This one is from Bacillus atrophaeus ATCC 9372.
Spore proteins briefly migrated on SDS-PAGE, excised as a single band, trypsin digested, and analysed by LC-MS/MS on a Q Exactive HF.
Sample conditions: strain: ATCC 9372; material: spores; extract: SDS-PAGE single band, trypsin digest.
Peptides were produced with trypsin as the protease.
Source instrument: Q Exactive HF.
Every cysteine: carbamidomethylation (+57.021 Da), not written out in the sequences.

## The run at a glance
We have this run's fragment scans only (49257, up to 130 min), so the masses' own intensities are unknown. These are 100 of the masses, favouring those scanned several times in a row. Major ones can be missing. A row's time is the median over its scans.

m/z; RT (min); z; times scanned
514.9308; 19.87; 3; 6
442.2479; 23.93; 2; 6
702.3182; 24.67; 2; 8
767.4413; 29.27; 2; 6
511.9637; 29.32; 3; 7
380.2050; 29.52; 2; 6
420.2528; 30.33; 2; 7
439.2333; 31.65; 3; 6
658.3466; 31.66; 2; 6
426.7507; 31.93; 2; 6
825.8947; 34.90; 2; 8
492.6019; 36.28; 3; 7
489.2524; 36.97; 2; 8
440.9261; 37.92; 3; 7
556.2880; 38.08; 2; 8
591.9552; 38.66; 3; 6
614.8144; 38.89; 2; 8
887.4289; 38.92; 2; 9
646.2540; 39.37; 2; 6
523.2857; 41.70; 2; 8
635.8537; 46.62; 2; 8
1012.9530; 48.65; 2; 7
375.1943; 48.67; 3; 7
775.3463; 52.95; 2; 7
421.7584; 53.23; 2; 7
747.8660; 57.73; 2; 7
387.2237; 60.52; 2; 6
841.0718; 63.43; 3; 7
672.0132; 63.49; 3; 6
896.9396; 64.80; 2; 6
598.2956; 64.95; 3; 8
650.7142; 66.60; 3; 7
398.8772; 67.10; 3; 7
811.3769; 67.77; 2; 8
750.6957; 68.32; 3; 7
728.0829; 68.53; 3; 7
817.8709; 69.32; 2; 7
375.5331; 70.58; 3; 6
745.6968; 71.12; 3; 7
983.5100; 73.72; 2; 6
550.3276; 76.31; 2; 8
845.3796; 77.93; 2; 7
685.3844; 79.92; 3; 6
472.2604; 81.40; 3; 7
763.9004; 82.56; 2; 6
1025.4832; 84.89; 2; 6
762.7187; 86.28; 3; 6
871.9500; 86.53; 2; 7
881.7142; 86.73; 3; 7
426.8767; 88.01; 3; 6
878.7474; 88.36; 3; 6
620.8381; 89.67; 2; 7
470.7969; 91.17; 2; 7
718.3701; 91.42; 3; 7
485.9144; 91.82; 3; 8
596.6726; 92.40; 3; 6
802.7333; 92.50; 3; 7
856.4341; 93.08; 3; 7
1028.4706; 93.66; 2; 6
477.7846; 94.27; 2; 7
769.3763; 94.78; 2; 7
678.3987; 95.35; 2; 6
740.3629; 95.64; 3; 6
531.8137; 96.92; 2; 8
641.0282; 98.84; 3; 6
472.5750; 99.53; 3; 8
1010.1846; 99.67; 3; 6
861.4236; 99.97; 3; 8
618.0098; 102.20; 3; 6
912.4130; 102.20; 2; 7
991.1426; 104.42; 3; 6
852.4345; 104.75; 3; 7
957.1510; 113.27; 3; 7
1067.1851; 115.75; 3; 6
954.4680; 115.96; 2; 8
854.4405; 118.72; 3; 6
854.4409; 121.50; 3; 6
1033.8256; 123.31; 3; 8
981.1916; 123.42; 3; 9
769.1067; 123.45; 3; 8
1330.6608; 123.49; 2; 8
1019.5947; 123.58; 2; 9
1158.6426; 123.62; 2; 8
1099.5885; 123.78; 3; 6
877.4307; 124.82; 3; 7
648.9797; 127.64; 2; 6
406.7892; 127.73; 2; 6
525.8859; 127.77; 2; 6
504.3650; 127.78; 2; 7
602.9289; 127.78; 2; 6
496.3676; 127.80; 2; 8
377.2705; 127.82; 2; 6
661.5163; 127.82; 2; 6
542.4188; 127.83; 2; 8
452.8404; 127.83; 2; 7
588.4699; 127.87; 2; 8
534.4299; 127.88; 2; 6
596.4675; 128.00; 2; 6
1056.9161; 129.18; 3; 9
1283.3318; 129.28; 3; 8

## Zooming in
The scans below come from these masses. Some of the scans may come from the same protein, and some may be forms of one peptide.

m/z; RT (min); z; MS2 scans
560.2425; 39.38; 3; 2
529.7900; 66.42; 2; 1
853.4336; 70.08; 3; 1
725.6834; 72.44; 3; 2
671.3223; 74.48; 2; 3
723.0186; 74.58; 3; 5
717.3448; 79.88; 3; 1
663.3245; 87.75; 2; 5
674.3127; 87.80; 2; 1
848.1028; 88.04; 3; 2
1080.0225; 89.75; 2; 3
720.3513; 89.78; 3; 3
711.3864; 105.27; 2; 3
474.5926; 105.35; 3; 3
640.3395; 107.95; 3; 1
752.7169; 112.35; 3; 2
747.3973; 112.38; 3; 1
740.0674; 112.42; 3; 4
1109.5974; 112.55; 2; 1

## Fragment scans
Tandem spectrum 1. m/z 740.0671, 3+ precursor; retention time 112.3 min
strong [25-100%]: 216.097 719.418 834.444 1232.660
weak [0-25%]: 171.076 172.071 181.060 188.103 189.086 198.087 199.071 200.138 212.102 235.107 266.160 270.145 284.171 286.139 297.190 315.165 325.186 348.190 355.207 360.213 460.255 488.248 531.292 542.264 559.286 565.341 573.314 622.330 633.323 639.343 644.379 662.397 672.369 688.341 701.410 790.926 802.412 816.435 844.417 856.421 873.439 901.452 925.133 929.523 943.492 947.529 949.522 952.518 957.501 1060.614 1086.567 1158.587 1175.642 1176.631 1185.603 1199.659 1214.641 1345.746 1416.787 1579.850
Annotated peaks:
* 188.103 = a2
* 198.087 = b2-H2O
* 199.071 = b2-NH3
* 212.102 = internal-PN
* 216.097 = b2
* 235.107 = internal-YA
* 266.160 = y2-H2O
* 284.171 = y2
* 286.139 = internal-IGD
* 315.165 = b3
* 325.186 = internal-PNI
* 348.190 = internal-IYA
* 355.207 = y3
* 360.213 = y7²⁺
* 488.248 = internal-PNIY
* 559.286 = internal-PNIYA
* 565.341 = y5
* 639.343 = b6
* 662.397 = y6
* 672.369 = internal-PNIYAI
* 719.418 = y7
* 802.412 = b7
* 816.435 = y8-H2O
* 834.444 = y8
* 856.421 = b8-NH3
* 873.439 = b8
* 929.523 = y9-H2O
* 947.529 = y9
* 952.518 = y18²⁺
* 1060.614 = y10
* 1158.587 = b11
* 1175.642 = y11
* 1214.641 = y12-H2O
* 1232.660 = y12
* 1345.746 = y13
* 1416.787 = y14
* 1579.850 = y15
Proposed peptide: TNVPNIYAIGDIIDGPPLAHK
Probability: 99%

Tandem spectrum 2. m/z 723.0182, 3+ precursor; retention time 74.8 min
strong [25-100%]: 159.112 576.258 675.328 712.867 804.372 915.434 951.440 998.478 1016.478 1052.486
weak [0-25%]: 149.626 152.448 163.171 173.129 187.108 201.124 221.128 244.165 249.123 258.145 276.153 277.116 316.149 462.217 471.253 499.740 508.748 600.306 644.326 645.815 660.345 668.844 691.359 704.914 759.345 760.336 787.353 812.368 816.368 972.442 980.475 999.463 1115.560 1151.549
Annotated peaks:
* 159.112 = a2
* 173.129 = internal-VT-CO
* 187.108 = b2
* 201.124 = internal-VT
* 221.128 = internal-TF-CO
* 249.123 = internal-TF
* 258.145 = y2-H2O
* 276.153 = y2
* 277.116 = internal-FE
* 316.149 = b3
* 462.217 = y4
* 499.740 = b10-H2O²⁺
* 508.748 = b10²⁺
* 576.258 = y5
* 644.326 = b6
* 675.328 = y6
* 759.345 = b7
* 787.353 = y7-NH3
* 804.372 = y7
* 816.368 = b8
* 915.434 = b9
* 951.440 = y8
* 998.478 = b10-H2O
* 999.463 = b10-NH3
* 1016.478 = b10
* 1052.486 = y9
* 1115.560 = b11
* 1151.549 = y10
Proposed peptide: SVEEKADGVTVTFEVNGEEK
Probability: 99%

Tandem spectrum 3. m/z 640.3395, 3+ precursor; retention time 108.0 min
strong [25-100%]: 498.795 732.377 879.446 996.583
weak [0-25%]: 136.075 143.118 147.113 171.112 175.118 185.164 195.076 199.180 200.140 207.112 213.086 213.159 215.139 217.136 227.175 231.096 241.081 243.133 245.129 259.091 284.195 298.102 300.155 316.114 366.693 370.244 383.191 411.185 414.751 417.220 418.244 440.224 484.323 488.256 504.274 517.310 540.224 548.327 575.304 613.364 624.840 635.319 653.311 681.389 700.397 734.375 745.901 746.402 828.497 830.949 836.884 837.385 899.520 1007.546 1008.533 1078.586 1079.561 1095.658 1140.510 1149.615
Annotated peaks:
* 143.118 = internal-GL-CO
* 171.112 = internal-GL
* 175.118 = y1
* 185.164 = internal-IV-CO
* 200.140 = internal-AK
* 213.159 = internal-IV
* 215.139 = internal-LE-CO
* 231.096 = a2
* 241.081 = b2-H2O
* 243.133 = internal-LE
* 245.129 = internal-FP
* 259.091 = b2
* 284.195 = internal-IVA
* 298.102 = b3-H2O
* 300.155 = internal-EGL
* 316.114 = b3
* 366.693 = y7²⁺
* 370.244 = internal-VAAK
* 411.185 = b4-H2O
* 417.220 = y4
* 418.244 = internal-AAKF
* 440.224 = y8²⁺
* 488.256 = y5
* 504.274 = y9²⁺
* 540.224 = b5-H2O
* 575.304 = y11²⁺
* 624.840 = y12²⁺
* 635.319 = y6
* 653.311 = b6-H2O
* 681.389 = y13²⁺
* 732.377 = y7
* 745.901 = y14²⁺
* 746.402 = y14²⁺ isotope
* 830.949 = y16²⁺
* 879.446 = y8
* 1007.546 = y9
* 1078.586 = y10
* 1149.615 = y11
Proposed peptide: EEGLEIVAAKFPFAANGR
Probability: 99%

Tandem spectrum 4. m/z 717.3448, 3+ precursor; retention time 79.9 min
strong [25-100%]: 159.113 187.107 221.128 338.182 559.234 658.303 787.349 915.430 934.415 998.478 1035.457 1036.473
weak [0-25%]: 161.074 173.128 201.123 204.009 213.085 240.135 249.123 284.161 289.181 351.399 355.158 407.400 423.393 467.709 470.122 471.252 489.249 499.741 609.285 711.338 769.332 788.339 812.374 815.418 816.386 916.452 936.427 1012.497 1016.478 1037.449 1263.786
Annotated peaks:
* 159.113 = a2
* 173.128 = internal-VT-CO
* 187.107 = b2
* 201.123 = internal-VT
* 221.128 = internal-TF-CO
* 249.123 = internal-TF
* 467.709 = y8²⁺
* 499.741 = b10-H2O²⁺
* 559.234 = y5
* 609.285 = y11-H2O²⁺
* 658.303 = y6
* 711.338 = precursor-H2O³⁺
* 769.332 = y7-H2O
* 787.349 = y7
* 915.430 = b9
* 934.415 = y8
* 998.478 = b10-H2O
* 1016.478 = b10
* 1035.457 = y9
Proposed peptide: SVEEKADGVTVTFEVN(-nh3)GEEK
Probability: 35%

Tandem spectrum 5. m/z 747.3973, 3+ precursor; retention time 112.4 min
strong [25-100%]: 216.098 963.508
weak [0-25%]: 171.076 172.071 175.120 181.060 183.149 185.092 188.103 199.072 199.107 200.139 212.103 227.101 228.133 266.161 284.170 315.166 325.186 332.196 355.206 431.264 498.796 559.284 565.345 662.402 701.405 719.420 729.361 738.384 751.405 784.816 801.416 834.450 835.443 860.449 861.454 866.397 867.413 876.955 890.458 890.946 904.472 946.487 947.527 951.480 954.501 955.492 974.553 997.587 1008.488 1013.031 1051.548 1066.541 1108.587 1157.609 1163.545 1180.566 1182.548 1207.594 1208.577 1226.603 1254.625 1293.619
Relative to scan 1, the neutral mass is about 21.99 Da heavier. The peaks in common include that scan's b3, y2, y3, y5, y6, y7, y8 and y9. Moved by the same mass, divided by the ion's charge: that scan's b11 to 1180.566, y12 to 1254.625, y18²⁺ to 963.508.
Annotated peaks:
* 188.103 = a2
* 199.072 = b2-NH3
* 200.139 = internal-NI-CO
* 212.103 = internal-PN
* 216.098 = b2
* 228.133 = internal-NI
* 266.161 = y2-H2O
* 284.170 = y2
* 315.166 = b3
* 325.186 = internal-PNI
* 355.206 = y3
* 559.284 = internal-PNIYA
* 565.345 = y5
* 662.402 = y6
* 719.420 = y7
* 801.416 = y15²⁺
* 834.450 = y8
* 947.527 = y9
* 954.501 = y18-H2O²⁺
* 963.508 = y18²⁺
* 1013.031 = y19²⁺
* 1163.545 = b11-NH3
* 1180.566 = b11
* 1254.625 = y12
* 1293.619 = b12
Proposed peptide: TNVPNIYAIGDIIDGPPLAHK with a sodium ion in place of a proton (+21.982 Da); the site is not settled
Probability: 90%

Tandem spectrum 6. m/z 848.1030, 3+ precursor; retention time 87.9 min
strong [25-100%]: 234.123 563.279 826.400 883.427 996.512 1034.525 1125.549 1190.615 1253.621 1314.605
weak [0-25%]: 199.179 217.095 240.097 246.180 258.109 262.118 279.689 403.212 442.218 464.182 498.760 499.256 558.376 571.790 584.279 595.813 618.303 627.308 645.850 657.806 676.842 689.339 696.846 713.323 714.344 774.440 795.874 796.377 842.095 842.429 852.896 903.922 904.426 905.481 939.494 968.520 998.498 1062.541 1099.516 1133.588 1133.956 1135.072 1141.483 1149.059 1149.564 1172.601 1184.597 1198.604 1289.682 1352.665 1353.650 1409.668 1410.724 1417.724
Annotated peaks:
* 240.097 = internal-EQ-H2O
* 246.180 = y2
* 258.109 = internal-EQ
* 279.689 = y5²⁺
* 442.218 = b8²⁺
* 498.760 = b9²⁺
* 558.376 = y5
* 563.279 = b10²⁺
* 584.279 = b5
* 595.813 = y11²⁺
* 618.303 = b11-H2O²⁺
* 627.308 = b11²⁺
* 676.842 = b12²⁺
* 696.846 = b13-NH3²⁺
* 713.323 = b6
* 774.440 = y7
* 826.400 = b7
* 842.095 = precursor-H2O³⁺
* 842.429 = precursor-NH3³⁺
* 883.427 = b8
* 905.481 = y8
* 996.512 = b9
* 1034.525 = y9
* 1099.516 = b20²⁺
* 1125.549 = b10
* 1133.588 = y10
* 1149.059 = b21²⁺
* 1149.564 = b21²⁺ isotope
* 1172.601 = y11-H2O
* 1184.597 = y22-H2O²⁺
* 1190.615 = y11
* 1198.604 = b22²⁺
* 1253.621 = b11
* 1289.682 = y12
* 1352.665 = b12
* 1417.724 = y13
Proposed peptide: RPNTDELGLEQVGVEMTDRGVVK
Probability: 99%

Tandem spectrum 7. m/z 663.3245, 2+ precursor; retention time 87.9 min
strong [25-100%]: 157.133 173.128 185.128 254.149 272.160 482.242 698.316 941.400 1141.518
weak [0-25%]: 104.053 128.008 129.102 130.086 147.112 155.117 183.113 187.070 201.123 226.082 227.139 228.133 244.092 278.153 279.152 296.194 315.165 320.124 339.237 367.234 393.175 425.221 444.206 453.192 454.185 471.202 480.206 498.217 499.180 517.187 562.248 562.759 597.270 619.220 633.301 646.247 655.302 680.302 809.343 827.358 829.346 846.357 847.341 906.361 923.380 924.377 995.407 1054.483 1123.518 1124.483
Annotated peaks:
* 104.053 = immonium M
* 129.102 = y1-H2O
* 130.086 = y1-NH3
* 147.112 = y1
* 157.133 = a2
* 173.128 = internal-LS-CO
* 183.113 = internal-LS-H2O
* 185.128 = b2
* 201.123 = internal-LS
* 226.082 = internal-NE-H2O
* 228.133 = internal-LN
* 244.092 = internal-NE
* 254.149 = b3-H2O
* 272.160 = b3
* 278.153 = y2
* 315.165 = internal-SLN
* 320.124 = internal-DGF
* 367.234 = b4-H2O
* 425.221 = y3
* 444.206 = internal-SLNE
* 471.202 = y8²⁺
* 482.242 = y4
* 597.270 = y5
* 680.302 = y6-H2O
* 698.316 = y6
* 809.343 = y7-H2O
* 827.358 = y7
* 924.377 = y8-NH3
* 941.400 = y8
* 1054.483 = y9
* 1124.483 = y10-NH3
* 1141.518 = y10
Proposed peptide: ALSLNETDGFMK
Probability: 99%

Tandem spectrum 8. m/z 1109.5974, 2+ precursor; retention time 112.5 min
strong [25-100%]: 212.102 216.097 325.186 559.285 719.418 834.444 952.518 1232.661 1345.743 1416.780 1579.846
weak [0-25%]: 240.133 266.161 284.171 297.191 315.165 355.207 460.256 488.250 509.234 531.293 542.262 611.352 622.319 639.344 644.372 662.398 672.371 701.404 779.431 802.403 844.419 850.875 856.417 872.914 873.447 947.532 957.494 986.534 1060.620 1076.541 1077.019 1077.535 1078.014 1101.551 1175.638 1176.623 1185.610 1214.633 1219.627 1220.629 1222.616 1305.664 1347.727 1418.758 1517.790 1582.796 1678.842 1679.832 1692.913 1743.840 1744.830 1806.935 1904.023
The same neutral mass as scan 1, at another charge and at about the same time. Recurring here: that scan's y9, y10, y11, y12, y13, y14, y15 and y18²⁺.
Annotated peaks:
* 212.102 = internal-PN
* 216.097 = b2
* 266.161 = y2-H2O
* 284.171 = y2
* 315.165 = b3
* 325.186 = internal-PNI
* 355.207 = y3
* 488.250 = internal-PNIY
* 509.234 = b5-NH3
* 559.285 = internal-PNIYA
* 611.352 = a6
* 622.319 = b6-NH3
* 639.344 = b6
* 662.398 = y6
* 672.371 = internal-PNIYAI
* 719.418 = y7
* 802.403 = b7
* 834.444 = y8
* 856.417 = b8-NH3
* 873.447 = b8
* 947.532 = y9
* 952.518 = y18²⁺
* 986.534 = b9
* 1060.620 = y10
* 1175.638 = y11
* 1232.661 = y12
* 1345.743 = y13
* 1416.780 = y14
* 1579.846 = y15
* 1692.913 = y16
* 1904.023 = y18
Proposed peptide: TNVPNIYAIGDIIDGPPLAHK
Probability: 99%

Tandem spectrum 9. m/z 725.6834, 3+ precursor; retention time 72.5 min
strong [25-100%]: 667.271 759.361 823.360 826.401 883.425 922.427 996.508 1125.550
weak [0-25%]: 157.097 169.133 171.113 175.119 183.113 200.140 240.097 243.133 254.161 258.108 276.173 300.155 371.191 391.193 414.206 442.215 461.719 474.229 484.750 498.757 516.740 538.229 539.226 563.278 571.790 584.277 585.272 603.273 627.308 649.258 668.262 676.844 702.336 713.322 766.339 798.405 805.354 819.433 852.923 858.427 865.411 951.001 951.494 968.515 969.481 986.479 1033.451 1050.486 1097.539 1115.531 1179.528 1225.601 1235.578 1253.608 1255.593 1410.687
Compared with scan 6, the neutral mass is about 367.26 Da lighter. Recurring here: scan 6's b8²⁺, b9, b9²⁺, b10, b10²⁺, b11, b11²⁺ and b12²⁺. Moved by the same mass: scan 6's y8 to 538.229 (y4 here), y9 to 667.271 (y5 here), y10 to 766.339 (y6 here), y11 to 823.360 (y7 here), y12 to 922.427 (y8 here).
Annotated peaks:
* 157.097 = internal-VG
* 171.113 = internal-LG
* 175.119 = y1
* 240.097 = internal-EQ-H2O
* 243.133 = internal-EL
* 254.161 = b2
* 258.108 = internal-EQ
* 300.155 = internal-ELG
* 371.191 = internal-LEQ
* 391.193 = y3
* 442.215 = b8²⁺
* 461.719 = y8²⁺
* 474.229 = y4-CH4SO
* 498.757 = b9²⁺
* 516.740 = y9-H2O²⁺
* 538.229 = y4
* 563.278 = b10²⁺
* 584.277 = b5
* 603.273 = y5-CH4SO
* 627.308 = b11²⁺
* 649.258 = y5-H2O
* 667.271 = y5
* 676.844 = b12²⁺
* 702.336 = y6-CH4SO
* 713.322 = b6
* 759.361 = y7-CH4SO
* 766.339 = y6
* 798.405 = a7
* 805.354 = y7-H2O
* 823.360 = y7
* 826.401 = b7
* 858.427 = y8-CH4SO
* 865.411 = b8-H2O
* 883.425 = b8
* 922.427 = y8
* 968.515 = a9
* 996.508 = b9
* 1033.451 = y9-NH3
* 1050.486 = y9
* 1115.531 = y10-CH4SO
* 1125.550 = b10
* 1179.528 = y10
* 1253.608 = b11
Proposed peptide: RPNTDELGLEQVGVEM(ox)TDR
Probability: 99%

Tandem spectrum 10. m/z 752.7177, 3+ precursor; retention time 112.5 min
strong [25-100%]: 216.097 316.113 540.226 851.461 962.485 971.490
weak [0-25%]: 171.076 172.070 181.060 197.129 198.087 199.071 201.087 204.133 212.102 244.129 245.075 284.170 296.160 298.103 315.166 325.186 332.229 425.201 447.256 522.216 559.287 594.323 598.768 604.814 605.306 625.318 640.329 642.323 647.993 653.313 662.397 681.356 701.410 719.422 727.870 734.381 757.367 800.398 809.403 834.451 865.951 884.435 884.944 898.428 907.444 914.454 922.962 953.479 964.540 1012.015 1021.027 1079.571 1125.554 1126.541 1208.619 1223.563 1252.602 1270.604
Against scan 8, the neutral mass is about 37.95 Da heavier. The peaks in common include scan 8's b2, b3, y2, y6, y7 and y8. Shifted by that mass, divided by the ion's charge: scan 8's y12 to 1270.604, y18²⁺ to 971.490.
Annotated peaks:
* 198.087 = b2-H2O
* 199.071 = b2-NH3
* 216.097 = b2
* 284.170 = y2
* 315.166 = b3
* 325.186 = internal-PNI
* 559.287 = internal-PNIYA
* 647.993 = y18³⁺
* 662.397 = y6
* 719.422 = y7
* 727.870 = y14²⁺
* 800.398 = y15-H2O²⁺
* 809.403 = y15²⁺
* 834.451 = y8
* 865.951 = y16²⁺
* 914.454 = y17-NH3²⁺
* 922.962 = y17²⁺
* 962.485 = y18-H2O²⁺
* 971.490 = y18²⁺
* 1012.015 = y19-H2O²⁺
* 1021.027 = y19²⁺
* 1252.602 = y12-H2O
* 1270.604 = y12
Proposed peptide: TNVPNIYAIGDIIDGPPLAHK and a potassium ion in place of a proton (+37.956 Da), position not fixed by the fragments
Probability: 90%

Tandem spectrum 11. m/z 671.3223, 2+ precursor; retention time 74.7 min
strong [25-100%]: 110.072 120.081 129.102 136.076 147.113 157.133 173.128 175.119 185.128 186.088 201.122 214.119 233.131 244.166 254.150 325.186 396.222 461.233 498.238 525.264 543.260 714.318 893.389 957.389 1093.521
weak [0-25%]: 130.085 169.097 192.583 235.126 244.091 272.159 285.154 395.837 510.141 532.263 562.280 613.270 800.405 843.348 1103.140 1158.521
Compared with scan 7, the neutral mass is about 16.00 Da heavier. Recurring here: scan 7's b2, b3 and y1. Shifted by that mass: scan 7's y4 to 498.238, y5 to 613.270, y6 to 714.318, y7 to 843.348, y8 to 957.389.
Annotated peaks:
* 120.081 = immonium F
* 129.102 = y1-H2O
* 130.085 = y1-NH3
* 147.113 = y1
* 157.133 = a2
* 185.128 = b2
* 244.166 = a3
* 254.150 = b3-H2O
* 272.159 = b3
* 498.238 = y4
* 613.270 = y5
* 714.318 = y6
* 843.348 = y7
* 957.389 = y8
* 1093.521 = y10-CH4SO
Proposed peptide: ALSLNETDGFM(ox)K
Probability: 99%

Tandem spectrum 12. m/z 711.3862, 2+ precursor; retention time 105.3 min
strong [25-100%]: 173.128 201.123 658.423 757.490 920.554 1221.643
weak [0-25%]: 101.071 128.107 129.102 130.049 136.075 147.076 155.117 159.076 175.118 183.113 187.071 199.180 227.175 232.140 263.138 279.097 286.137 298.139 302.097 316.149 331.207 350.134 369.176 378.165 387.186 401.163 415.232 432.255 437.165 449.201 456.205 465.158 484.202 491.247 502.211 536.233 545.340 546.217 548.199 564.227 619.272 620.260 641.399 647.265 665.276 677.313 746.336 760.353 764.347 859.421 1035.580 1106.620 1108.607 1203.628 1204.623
Annotated peaks:
* 136.075 = immonium Y
* 159.076 = internal-DA-CO
* 173.128 = a2
* 175.118 = y1
* 183.113 = b2-H2O
* 187.071 = internal-DA
* 199.180 = internal-LI-CO
* 201.123 = b2
* 227.175 = internal-LI
* 232.140 = y2
* 263.138 = internal-YV
* 279.097 = internal-DY
* 286.137 = internal-VDA
* 298.139 = b3-H2O
* 302.097 = internal-DAD
* 316.149 = b3
* 331.207 = y3
* 350.134 = internal-ADY
* 369.176 = b4-H2O
* 378.165 = internal-DYV
* 387.186 = b4
* 401.163 = internal-VDAD
* 415.232 = y4-NH3
* 432.255 = y4
* 449.201 = internal-ADYV
* 465.158 = internal-DADY
* 484.202 = b5-H2O
* 491.247 = internal-DYVL
* 502.211 = b5
* 545.340 = y5
* 641.399 = y6-NH3
* 647.265 = b6-H2O
* 658.423 = y6
* 665.276 = b6
* 746.336 = b7-H2O
* 757.490 = y7
* 764.347 = b7
* 859.421 = b8-H2O
* 920.554 = y8
* 1035.580 = y9
* 1106.620 = y10
* 1203.628 = y11-H2O
* 1204.623 = y11-NH3
* 1221.643 = y11
Proposed peptide: TVDADYVLITVGR
Probability: 99%

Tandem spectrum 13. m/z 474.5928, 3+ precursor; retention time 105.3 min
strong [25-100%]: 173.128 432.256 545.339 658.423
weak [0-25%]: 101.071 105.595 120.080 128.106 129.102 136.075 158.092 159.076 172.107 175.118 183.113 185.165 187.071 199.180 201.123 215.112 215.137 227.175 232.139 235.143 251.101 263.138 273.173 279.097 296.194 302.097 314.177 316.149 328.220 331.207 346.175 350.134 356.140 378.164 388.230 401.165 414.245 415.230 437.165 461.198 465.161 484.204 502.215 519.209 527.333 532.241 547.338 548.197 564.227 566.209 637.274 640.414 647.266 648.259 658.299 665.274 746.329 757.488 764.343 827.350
The same neutral mass as scan 12, in a different charge state and at about the same time. Recurring here: scan 12's b7, y1, y2, y3, y4, y5, y6 and y7.
Annotated peaks:
* 136.075 = immonium Y
* 158.092 = y1-NH3
* 159.076 = internal-DA-CO
* 173.128 = a2
* 175.118 = y1
* 183.113 = b2-H2O
* 187.071 = internal-DA
* 199.180 = internal-LI-CO
* 201.123 = b2
* 215.112 = y2-NH3
* 215.137 = internal-IT
* 227.175 = internal-LI
* 232.139 = y2
* 235.143 = internal-YV-CO
* 251.101 = internal-DY-CO
* 263.138 = internal-YV
* 273.173 = y5²⁺
* 279.097 = internal-DY
* 302.097 = internal-DAD
* 314.177 = y3-NH3
* 316.149 = b3
* 328.220 = internal-LIT
* 331.207 = y3
* 350.134 = internal-ADY
* 378.164 = internal-DYV
* 401.165 = internal-VDAD
* 414.245 = y4-H2O
* 415.230 = y4-NH3
* 432.256 = y4
* 465.161 = internal-DADY
* 484.204 = b5-H2O
* 502.215 = b5
* 527.333 = y5-H2O
* 545.339 = y5
* 640.414 = y6-H2O
* 647.266 = b6-H2O
* 658.423 = y6
* 665.274 = b6
* 746.329 = b7-H2O
* 757.488 = y7
* 764.343 = b7
Proposed peptide: TVDADYVLITVGR
Probability: 99%

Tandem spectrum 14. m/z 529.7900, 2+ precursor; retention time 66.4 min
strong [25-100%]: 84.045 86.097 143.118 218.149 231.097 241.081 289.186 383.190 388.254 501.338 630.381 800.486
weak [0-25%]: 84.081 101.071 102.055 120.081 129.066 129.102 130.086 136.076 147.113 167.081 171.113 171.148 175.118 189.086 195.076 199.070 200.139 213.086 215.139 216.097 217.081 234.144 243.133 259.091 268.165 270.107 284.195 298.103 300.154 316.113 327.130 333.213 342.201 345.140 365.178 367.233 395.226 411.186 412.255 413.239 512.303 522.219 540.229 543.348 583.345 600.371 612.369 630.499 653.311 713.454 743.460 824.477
Against scan 3, this peptide measures about 860.43 Da lighter. The peaks in common include scan 3's b2 and b3. Moved by the same mass: that scan's y9 to 147.113 (y1 here), y10 to 218.149 (y2 here), y11 to 289.186 (y3 here).
Annotated peaks:
* 84.045 = immonium E-H2O
* 84.081 = immonium K-NH3
* 86.097 = immonium L/I
* 102.055 = a1
* 129.102 = y1-H2O
* 130.086 = y1-NH3
* 143.118 = internal-GL-CO
* 147.113 = y1
* 171.113 = internal-GL
* 200.139 = y2-H2O
* 215.139 = internal-LE-CO
* 218.149 = y2
* 231.097 = a2
* 241.081 = b2-H2O
* 243.133 = internal-LE
* 259.091 = b2
* 284.195 = internal-IVA
* 289.186 = y3
* 298.103 = b3-H2O
* 300.154 = internal-EGL
* 316.113 = b3
* 342.201 = internal-EIV
* 388.254 = y4
* 411.186 = b4-H2O
* 413.239 = internal-GLEI
* 501.338 = y5
* 540.229 = b5-H2O
* 612.369 = y6-H2O
* 630.381 = y6
* 653.311 = b6-H2O
* 743.460 = y7
* 800.486 = y8
Proposed peptide: EEGLEIVAAK
Probability: 99%
Further peaks fit a co-eluting peptide: DTQIGPLVSK (2+, m/z 529.30): b2 217.081, y2 234.144, y3 333.213, b3 345.140, y5 543.348, y6 600.371, y7 713.454

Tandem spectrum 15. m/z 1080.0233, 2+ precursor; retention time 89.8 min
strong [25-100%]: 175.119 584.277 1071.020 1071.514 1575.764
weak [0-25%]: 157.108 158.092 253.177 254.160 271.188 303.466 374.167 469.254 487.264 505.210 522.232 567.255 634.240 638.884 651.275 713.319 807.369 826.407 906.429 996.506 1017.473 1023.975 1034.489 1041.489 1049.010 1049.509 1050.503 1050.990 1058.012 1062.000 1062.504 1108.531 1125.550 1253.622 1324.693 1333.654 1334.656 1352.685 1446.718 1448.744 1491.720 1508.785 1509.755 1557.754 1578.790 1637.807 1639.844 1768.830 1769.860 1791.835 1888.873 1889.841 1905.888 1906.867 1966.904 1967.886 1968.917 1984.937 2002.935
Compared with scan 9, this peptide measures about 16.00 Da lighter. The peaks in common include that scan's b2, b5, b6, b7, b9, b10, b11 and y1. Shifted by that mass: scan 9's y4 to 522.232, y5 to 651.275, y7 to 807.369, y8 to 906.429, y9 to 1034.489.
Annotated peaks:
* 157.108 = y1-H2O
* 158.092 = y1-NH3
* 175.119 = y1
* 254.160 = b2
* 374.167 = y3-NH3
* 469.254 = b4
* 505.210 = y4-NH3
* 522.232 = y4
* 567.255 = b5-NH3
* 584.277 = b5
* 634.240 = y5-NH3
* 651.275 = y5
* 713.319 = b6
* 807.369 = y7
* 826.407 = b7
* 906.429 = y8
* 996.506 = b9
* 1017.473 = y9-NH3
* 1034.489 = y9
* 1071.020 = precursor-H2O²⁺
* 1071.514 = precursor-NH3²⁺
* 1108.531 = b10-NH3
* 1125.550 = b10
* 1253.622 = b11
* 1333.654 = y12
* 1334.656 = b12-H2O
* 1352.685 = b12
* 1446.718 = y13
* 1557.754 = y14-H2O
* 1575.764 = y14
* 1637.807 = b15
* 1768.830 = b16
* 1791.835 = y16
* 1888.873 = y17-NH3
* 1905.888 = y17
* 1966.904 = b18-H2O
* 1967.886 = b18-NH3
* 1984.937 = b18
* 2002.935 = y18
Proposed peptide: RPNTDELGLEQVGVEMTDR
Probability: 99%

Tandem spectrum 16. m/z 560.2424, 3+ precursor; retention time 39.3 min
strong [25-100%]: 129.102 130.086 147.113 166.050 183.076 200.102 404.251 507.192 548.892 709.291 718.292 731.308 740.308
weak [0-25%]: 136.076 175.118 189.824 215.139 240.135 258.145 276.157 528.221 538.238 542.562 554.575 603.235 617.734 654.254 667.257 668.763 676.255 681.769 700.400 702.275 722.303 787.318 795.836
Annotated peaks: no assignments
Proposed peptide: unknown

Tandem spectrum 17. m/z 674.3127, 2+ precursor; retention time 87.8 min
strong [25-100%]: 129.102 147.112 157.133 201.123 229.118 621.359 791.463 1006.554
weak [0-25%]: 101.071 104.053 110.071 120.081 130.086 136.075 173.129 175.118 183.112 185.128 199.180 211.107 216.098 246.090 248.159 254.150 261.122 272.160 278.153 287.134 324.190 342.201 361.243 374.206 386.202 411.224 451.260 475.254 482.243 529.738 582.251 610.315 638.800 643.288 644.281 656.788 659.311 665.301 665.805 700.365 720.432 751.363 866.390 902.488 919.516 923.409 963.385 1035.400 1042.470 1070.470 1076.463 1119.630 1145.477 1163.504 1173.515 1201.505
Against scan 7, this peptide measures about 21.98 Da heavier. The peaks in common include scan 7's b2, b3, y1, y2 and y4. Moved by the same mass: that scan's y8 to 963.385, y9 to 1076.463, y10 to 1163.504.
Annotated peaks:
* 104.053 = immonium M
* 120.081 = immonium F
* 129.102 = y1-H2O
* 130.086 = y1-NH3
* 147.112 = y1
* 157.133 = a2
* 185.128 = b2
* 254.150 = b3-H2O
* 261.122 = y2-NH3
* 272.160 = b3
* 278.153 = y2
* 482.243 = y4
* 529.738 = y9-H2O²⁺
* 582.251 = y10²⁺
* 638.800 = y11²⁺
* 665.301 = precursor-H2O²⁺
* 665.805 = precursor-NH3²⁺
* 751.363 = b7
* 866.390 = b8
* 923.409 = b9
* 963.385 = y8
* 1070.470 = b10
* 1076.463 = y9
* 1145.477 = y10-H2O
* 1163.504 = y10
* 1173.515 = a11
* 1201.505 = b11
Proposed peptide: ALSLNETDGFMK with a sodium ion in place of a proton (+21.982 Da); the site is not settled
Probability: 90%

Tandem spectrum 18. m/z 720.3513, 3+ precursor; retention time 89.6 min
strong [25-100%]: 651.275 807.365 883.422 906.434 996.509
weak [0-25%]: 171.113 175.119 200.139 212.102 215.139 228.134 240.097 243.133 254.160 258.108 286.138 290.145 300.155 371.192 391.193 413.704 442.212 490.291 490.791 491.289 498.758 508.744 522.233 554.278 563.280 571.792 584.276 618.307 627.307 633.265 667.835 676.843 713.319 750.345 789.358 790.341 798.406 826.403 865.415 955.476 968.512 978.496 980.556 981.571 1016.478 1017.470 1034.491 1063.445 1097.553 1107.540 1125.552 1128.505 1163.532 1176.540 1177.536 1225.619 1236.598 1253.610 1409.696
The same neutral mass as scan 15, in a different charge state and at about the same time. The peaks in common include that scan's b10, b11, y1, y4, y5, y7, y8 and y9.
Annotated peaks:
* 171.113 = internal-LG
* 175.119 = y1
* 200.139 = internal-QV-CO
* 212.102 = internal-PN
* 215.139 = internal-EL-CO
* 228.134 = internal-QV
* 240.097 = internal-EQ-H2O
* 243.133 = internal-EL
* 254.160 = b2
* 258.108 = internal-EQ
* 286.138 = internal-GVE
* 290.145 = y2
* 300.155 = internal-ELG
* 371.192 = internal-LEQ
* 391.193 = y3
* 413.704 = b7²⁺
* 442.212 = b8²⁺
* 498.758 = b9²⁺
* 508.744 = y9-H2O²⁺
* 522.233 = y4
* 554.278 = b10-H2O²⁺
* 563.280 = b10²⁺
* 584.276 = b5
* 618.307 = b11-H2O²⁺
* 627.307 = b11²⁺
* 633.265 = y5-H2O
* 651.275 = y5
* 667.835 = b12-H2O²⁺
* 676.843 = b12²⁺
* 713.319 = b6
* 750.345 = y6
* 789.358 = y7-H2O
* 790.341 = y7-NH3
* 798.406 = a7
* 807.365 = y7
* 826.403 = b7
* 865.415 = b8-H2O
* 883.422 = b8
* 906.434 = y8
* 968.512 = a9
* 978.496 = b9-H2O
* 996.509 = b9
* 1016.478 = y9-H2O
* 1017.470 = y9-NH3
* 1034.491 = y9
* 1097.553 = a10
* 1107.540 = b10-H2O
* 1125.552 = b10
* 1163.532 = y10
* 1225.619 = a11
* 1253.610 = b11
* 1409.696 = b13
Proposed peptide: RPNTDELGLEQVGVEMTDR
Probability: 99%

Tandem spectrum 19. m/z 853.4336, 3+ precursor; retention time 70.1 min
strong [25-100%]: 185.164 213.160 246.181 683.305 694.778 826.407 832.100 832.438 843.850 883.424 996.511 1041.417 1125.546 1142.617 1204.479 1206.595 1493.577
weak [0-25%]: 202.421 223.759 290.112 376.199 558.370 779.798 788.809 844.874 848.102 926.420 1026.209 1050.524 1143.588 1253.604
Compared with scan 6, this peptide measures about 15.99 Da heavier. Recurring here: scan 6's b7, b8, b9, b10, b11, y2 and y5. Shifted by that mass: scan 6's y9 to 1050.524, y11 to 1206.595.
Annotated peaks:
* 246.181 = y2
* 558.370 = y5
* 826.407 = b7
* 832.100 = precursor-CH4SO³⁺
* 832.438 = precursor-CH4SO³⁺ isotope
* 883.424 = b8
* 996.511 = b9
* 1050.524 = y9
* 1125.546 = b10
* 1142.617 = y11-CH4SO
* 1206.595 = y11
* 1253.604 = b11
Proposed peptide: RPNTDELGLEQVGVEM(ox)TDRGVVK
Probability: 90%

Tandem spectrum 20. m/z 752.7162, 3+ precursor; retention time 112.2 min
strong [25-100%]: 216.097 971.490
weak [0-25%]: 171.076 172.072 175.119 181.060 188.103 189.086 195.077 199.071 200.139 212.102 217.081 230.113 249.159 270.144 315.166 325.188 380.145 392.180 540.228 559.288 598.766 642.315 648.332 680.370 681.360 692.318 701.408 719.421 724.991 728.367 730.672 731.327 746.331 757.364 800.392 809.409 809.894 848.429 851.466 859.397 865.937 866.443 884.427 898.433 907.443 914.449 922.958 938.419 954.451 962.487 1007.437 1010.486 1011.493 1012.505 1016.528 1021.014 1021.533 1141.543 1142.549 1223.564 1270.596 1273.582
Annotated peaks:
* 188.103 = a2
* 199.071 = b2-NH3
* 212.102 = internal-PN
* 216.097 = b2
* 315.166 = b3
* 325.188 = internal-PNI
* 559.288 = internal-PNIYA
* 719.421 = y7
* 800.392 = y15-H2O²⁺
* 809.409 = y15²⁺
* 865.937 = y16²⁺
* 866.443 = y16²⁺ isotope
* 914.449 = y17-NH3²⁺
* 922.958 = y17²⁺
* 962.487 = y18-H2O²⁺
* 971.490 = y18²⁺
* 1012.505 = y19-NH3²⁺
* 1021.014 = y19²⁺
* 1270.596 = y12
Proposed peptide: TNVPNIYAIGDIIDGPPLAHK + a calcium ion in place of two protons (+37.947 Da) (site open)
Probability: 40%

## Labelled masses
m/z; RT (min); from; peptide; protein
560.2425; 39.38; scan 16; not assigned; -
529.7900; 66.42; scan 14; EEGLEIVAAK; Dihydrolipoyl dehydrogenase (A0ABM5LVS4)
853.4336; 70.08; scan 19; RPNTDELGLEQVGVEM(ox)TDRGVVK; Dihydrolipoyl dehydrogenase (A0ABM5LVS4)
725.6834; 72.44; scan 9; RPNTDELGLEQVGVEM(ox)TDR; Dihydrolipoyl dehydrogenase (A0ABM5LVS4)
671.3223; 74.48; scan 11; ALSLNETDGFM(ox)K; Dihydrolipoyl dehydrogenase (A0ABM5LVS4)
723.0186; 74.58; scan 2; SVEEKADGVTVTFEVNGEEK; Dihydrolipoyl dehydrogenase (A0ABM5LVS4)
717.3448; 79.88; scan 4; SVEEKADGVTVTFEVN(-nh3)GEEK (only a guess); Dihydrolipoyl dehydrogenase (A0ABM5LVS4), if the peptide is right
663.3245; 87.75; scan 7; ALSLNETDGFMK; Dihydrolipoyl dehydrogenase (A0ABM5LVS4)
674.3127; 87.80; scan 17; ALSLNETDGFMK plus a sodium ion in place of a proton (+21.982 Da), site not determined; Dihydrolipoyl dehydrogenase (A0ABM5LVS4)
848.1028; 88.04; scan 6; RPNTDELGLEQVGVEMTDRGVVK; Dihydrolipoyl dehydrogenase (A0ABM5LVS4)
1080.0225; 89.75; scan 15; RPNTDELGLEQVGVEMTDR; Dihydrolipoyl dehydrogenase (A0ABM5LVS4)
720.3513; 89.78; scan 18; RPNTDELGLEQVGVEMTDR; Dihydrolipoyl dehydrogenase (A0ABM5LVS4)
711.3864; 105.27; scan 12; TVDADYVLITVGR; Dihydrolipoyl dehydrogenase (A0ABM5LVS4)
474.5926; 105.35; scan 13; TVDADYVLITVGR; Dihydrolipoyl dehydrogenase (A0ABM5LVS4)
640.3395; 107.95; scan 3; EEGLEIVAAKFPFAANGR; Dihydrolipoyl dehydrogenase (A0ABM5LVS4)
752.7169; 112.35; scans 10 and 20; TNVPNIYAIGDIIDGPPLAHK, carrying a potassium ion in place of a proton (+37.956 Da) at an undetermined site; Dihydrolipoyl dehydrogenase (A0ABM5LVS4)
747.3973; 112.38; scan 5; TNVPNIYAIGDIIDGPPLAHK with a sodium ion in place of a proton (+21.982 Da) (unlocalised); Dihydrolipoyl dehydrogenase (A0ABM5LVS4)
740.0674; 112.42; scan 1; TNVPNIYAIGDIIDGPPLAHK; Dihydrolipoyl dehydrogenase (A0ABM5LVS4)
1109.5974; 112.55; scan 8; TNVPNIYAIGDIIDGPPLAHK; Dihydrolipoyl dehydrogenase (A0ABM5LVS4)

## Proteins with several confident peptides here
- Scans 1, 2, 3, 5, 6, 7, 8, 9, 10, 11, 12, 13, 14, 15, 17, 18 and 19: 8 peptides of Dihydrolipoyl dehydrogenase (BATR1942_05075, A0ABM5LVS4). These scans cover residues 243-298, 305-325 and 371-400 of its 470 residues. Scans 4 and 20 may belong here too.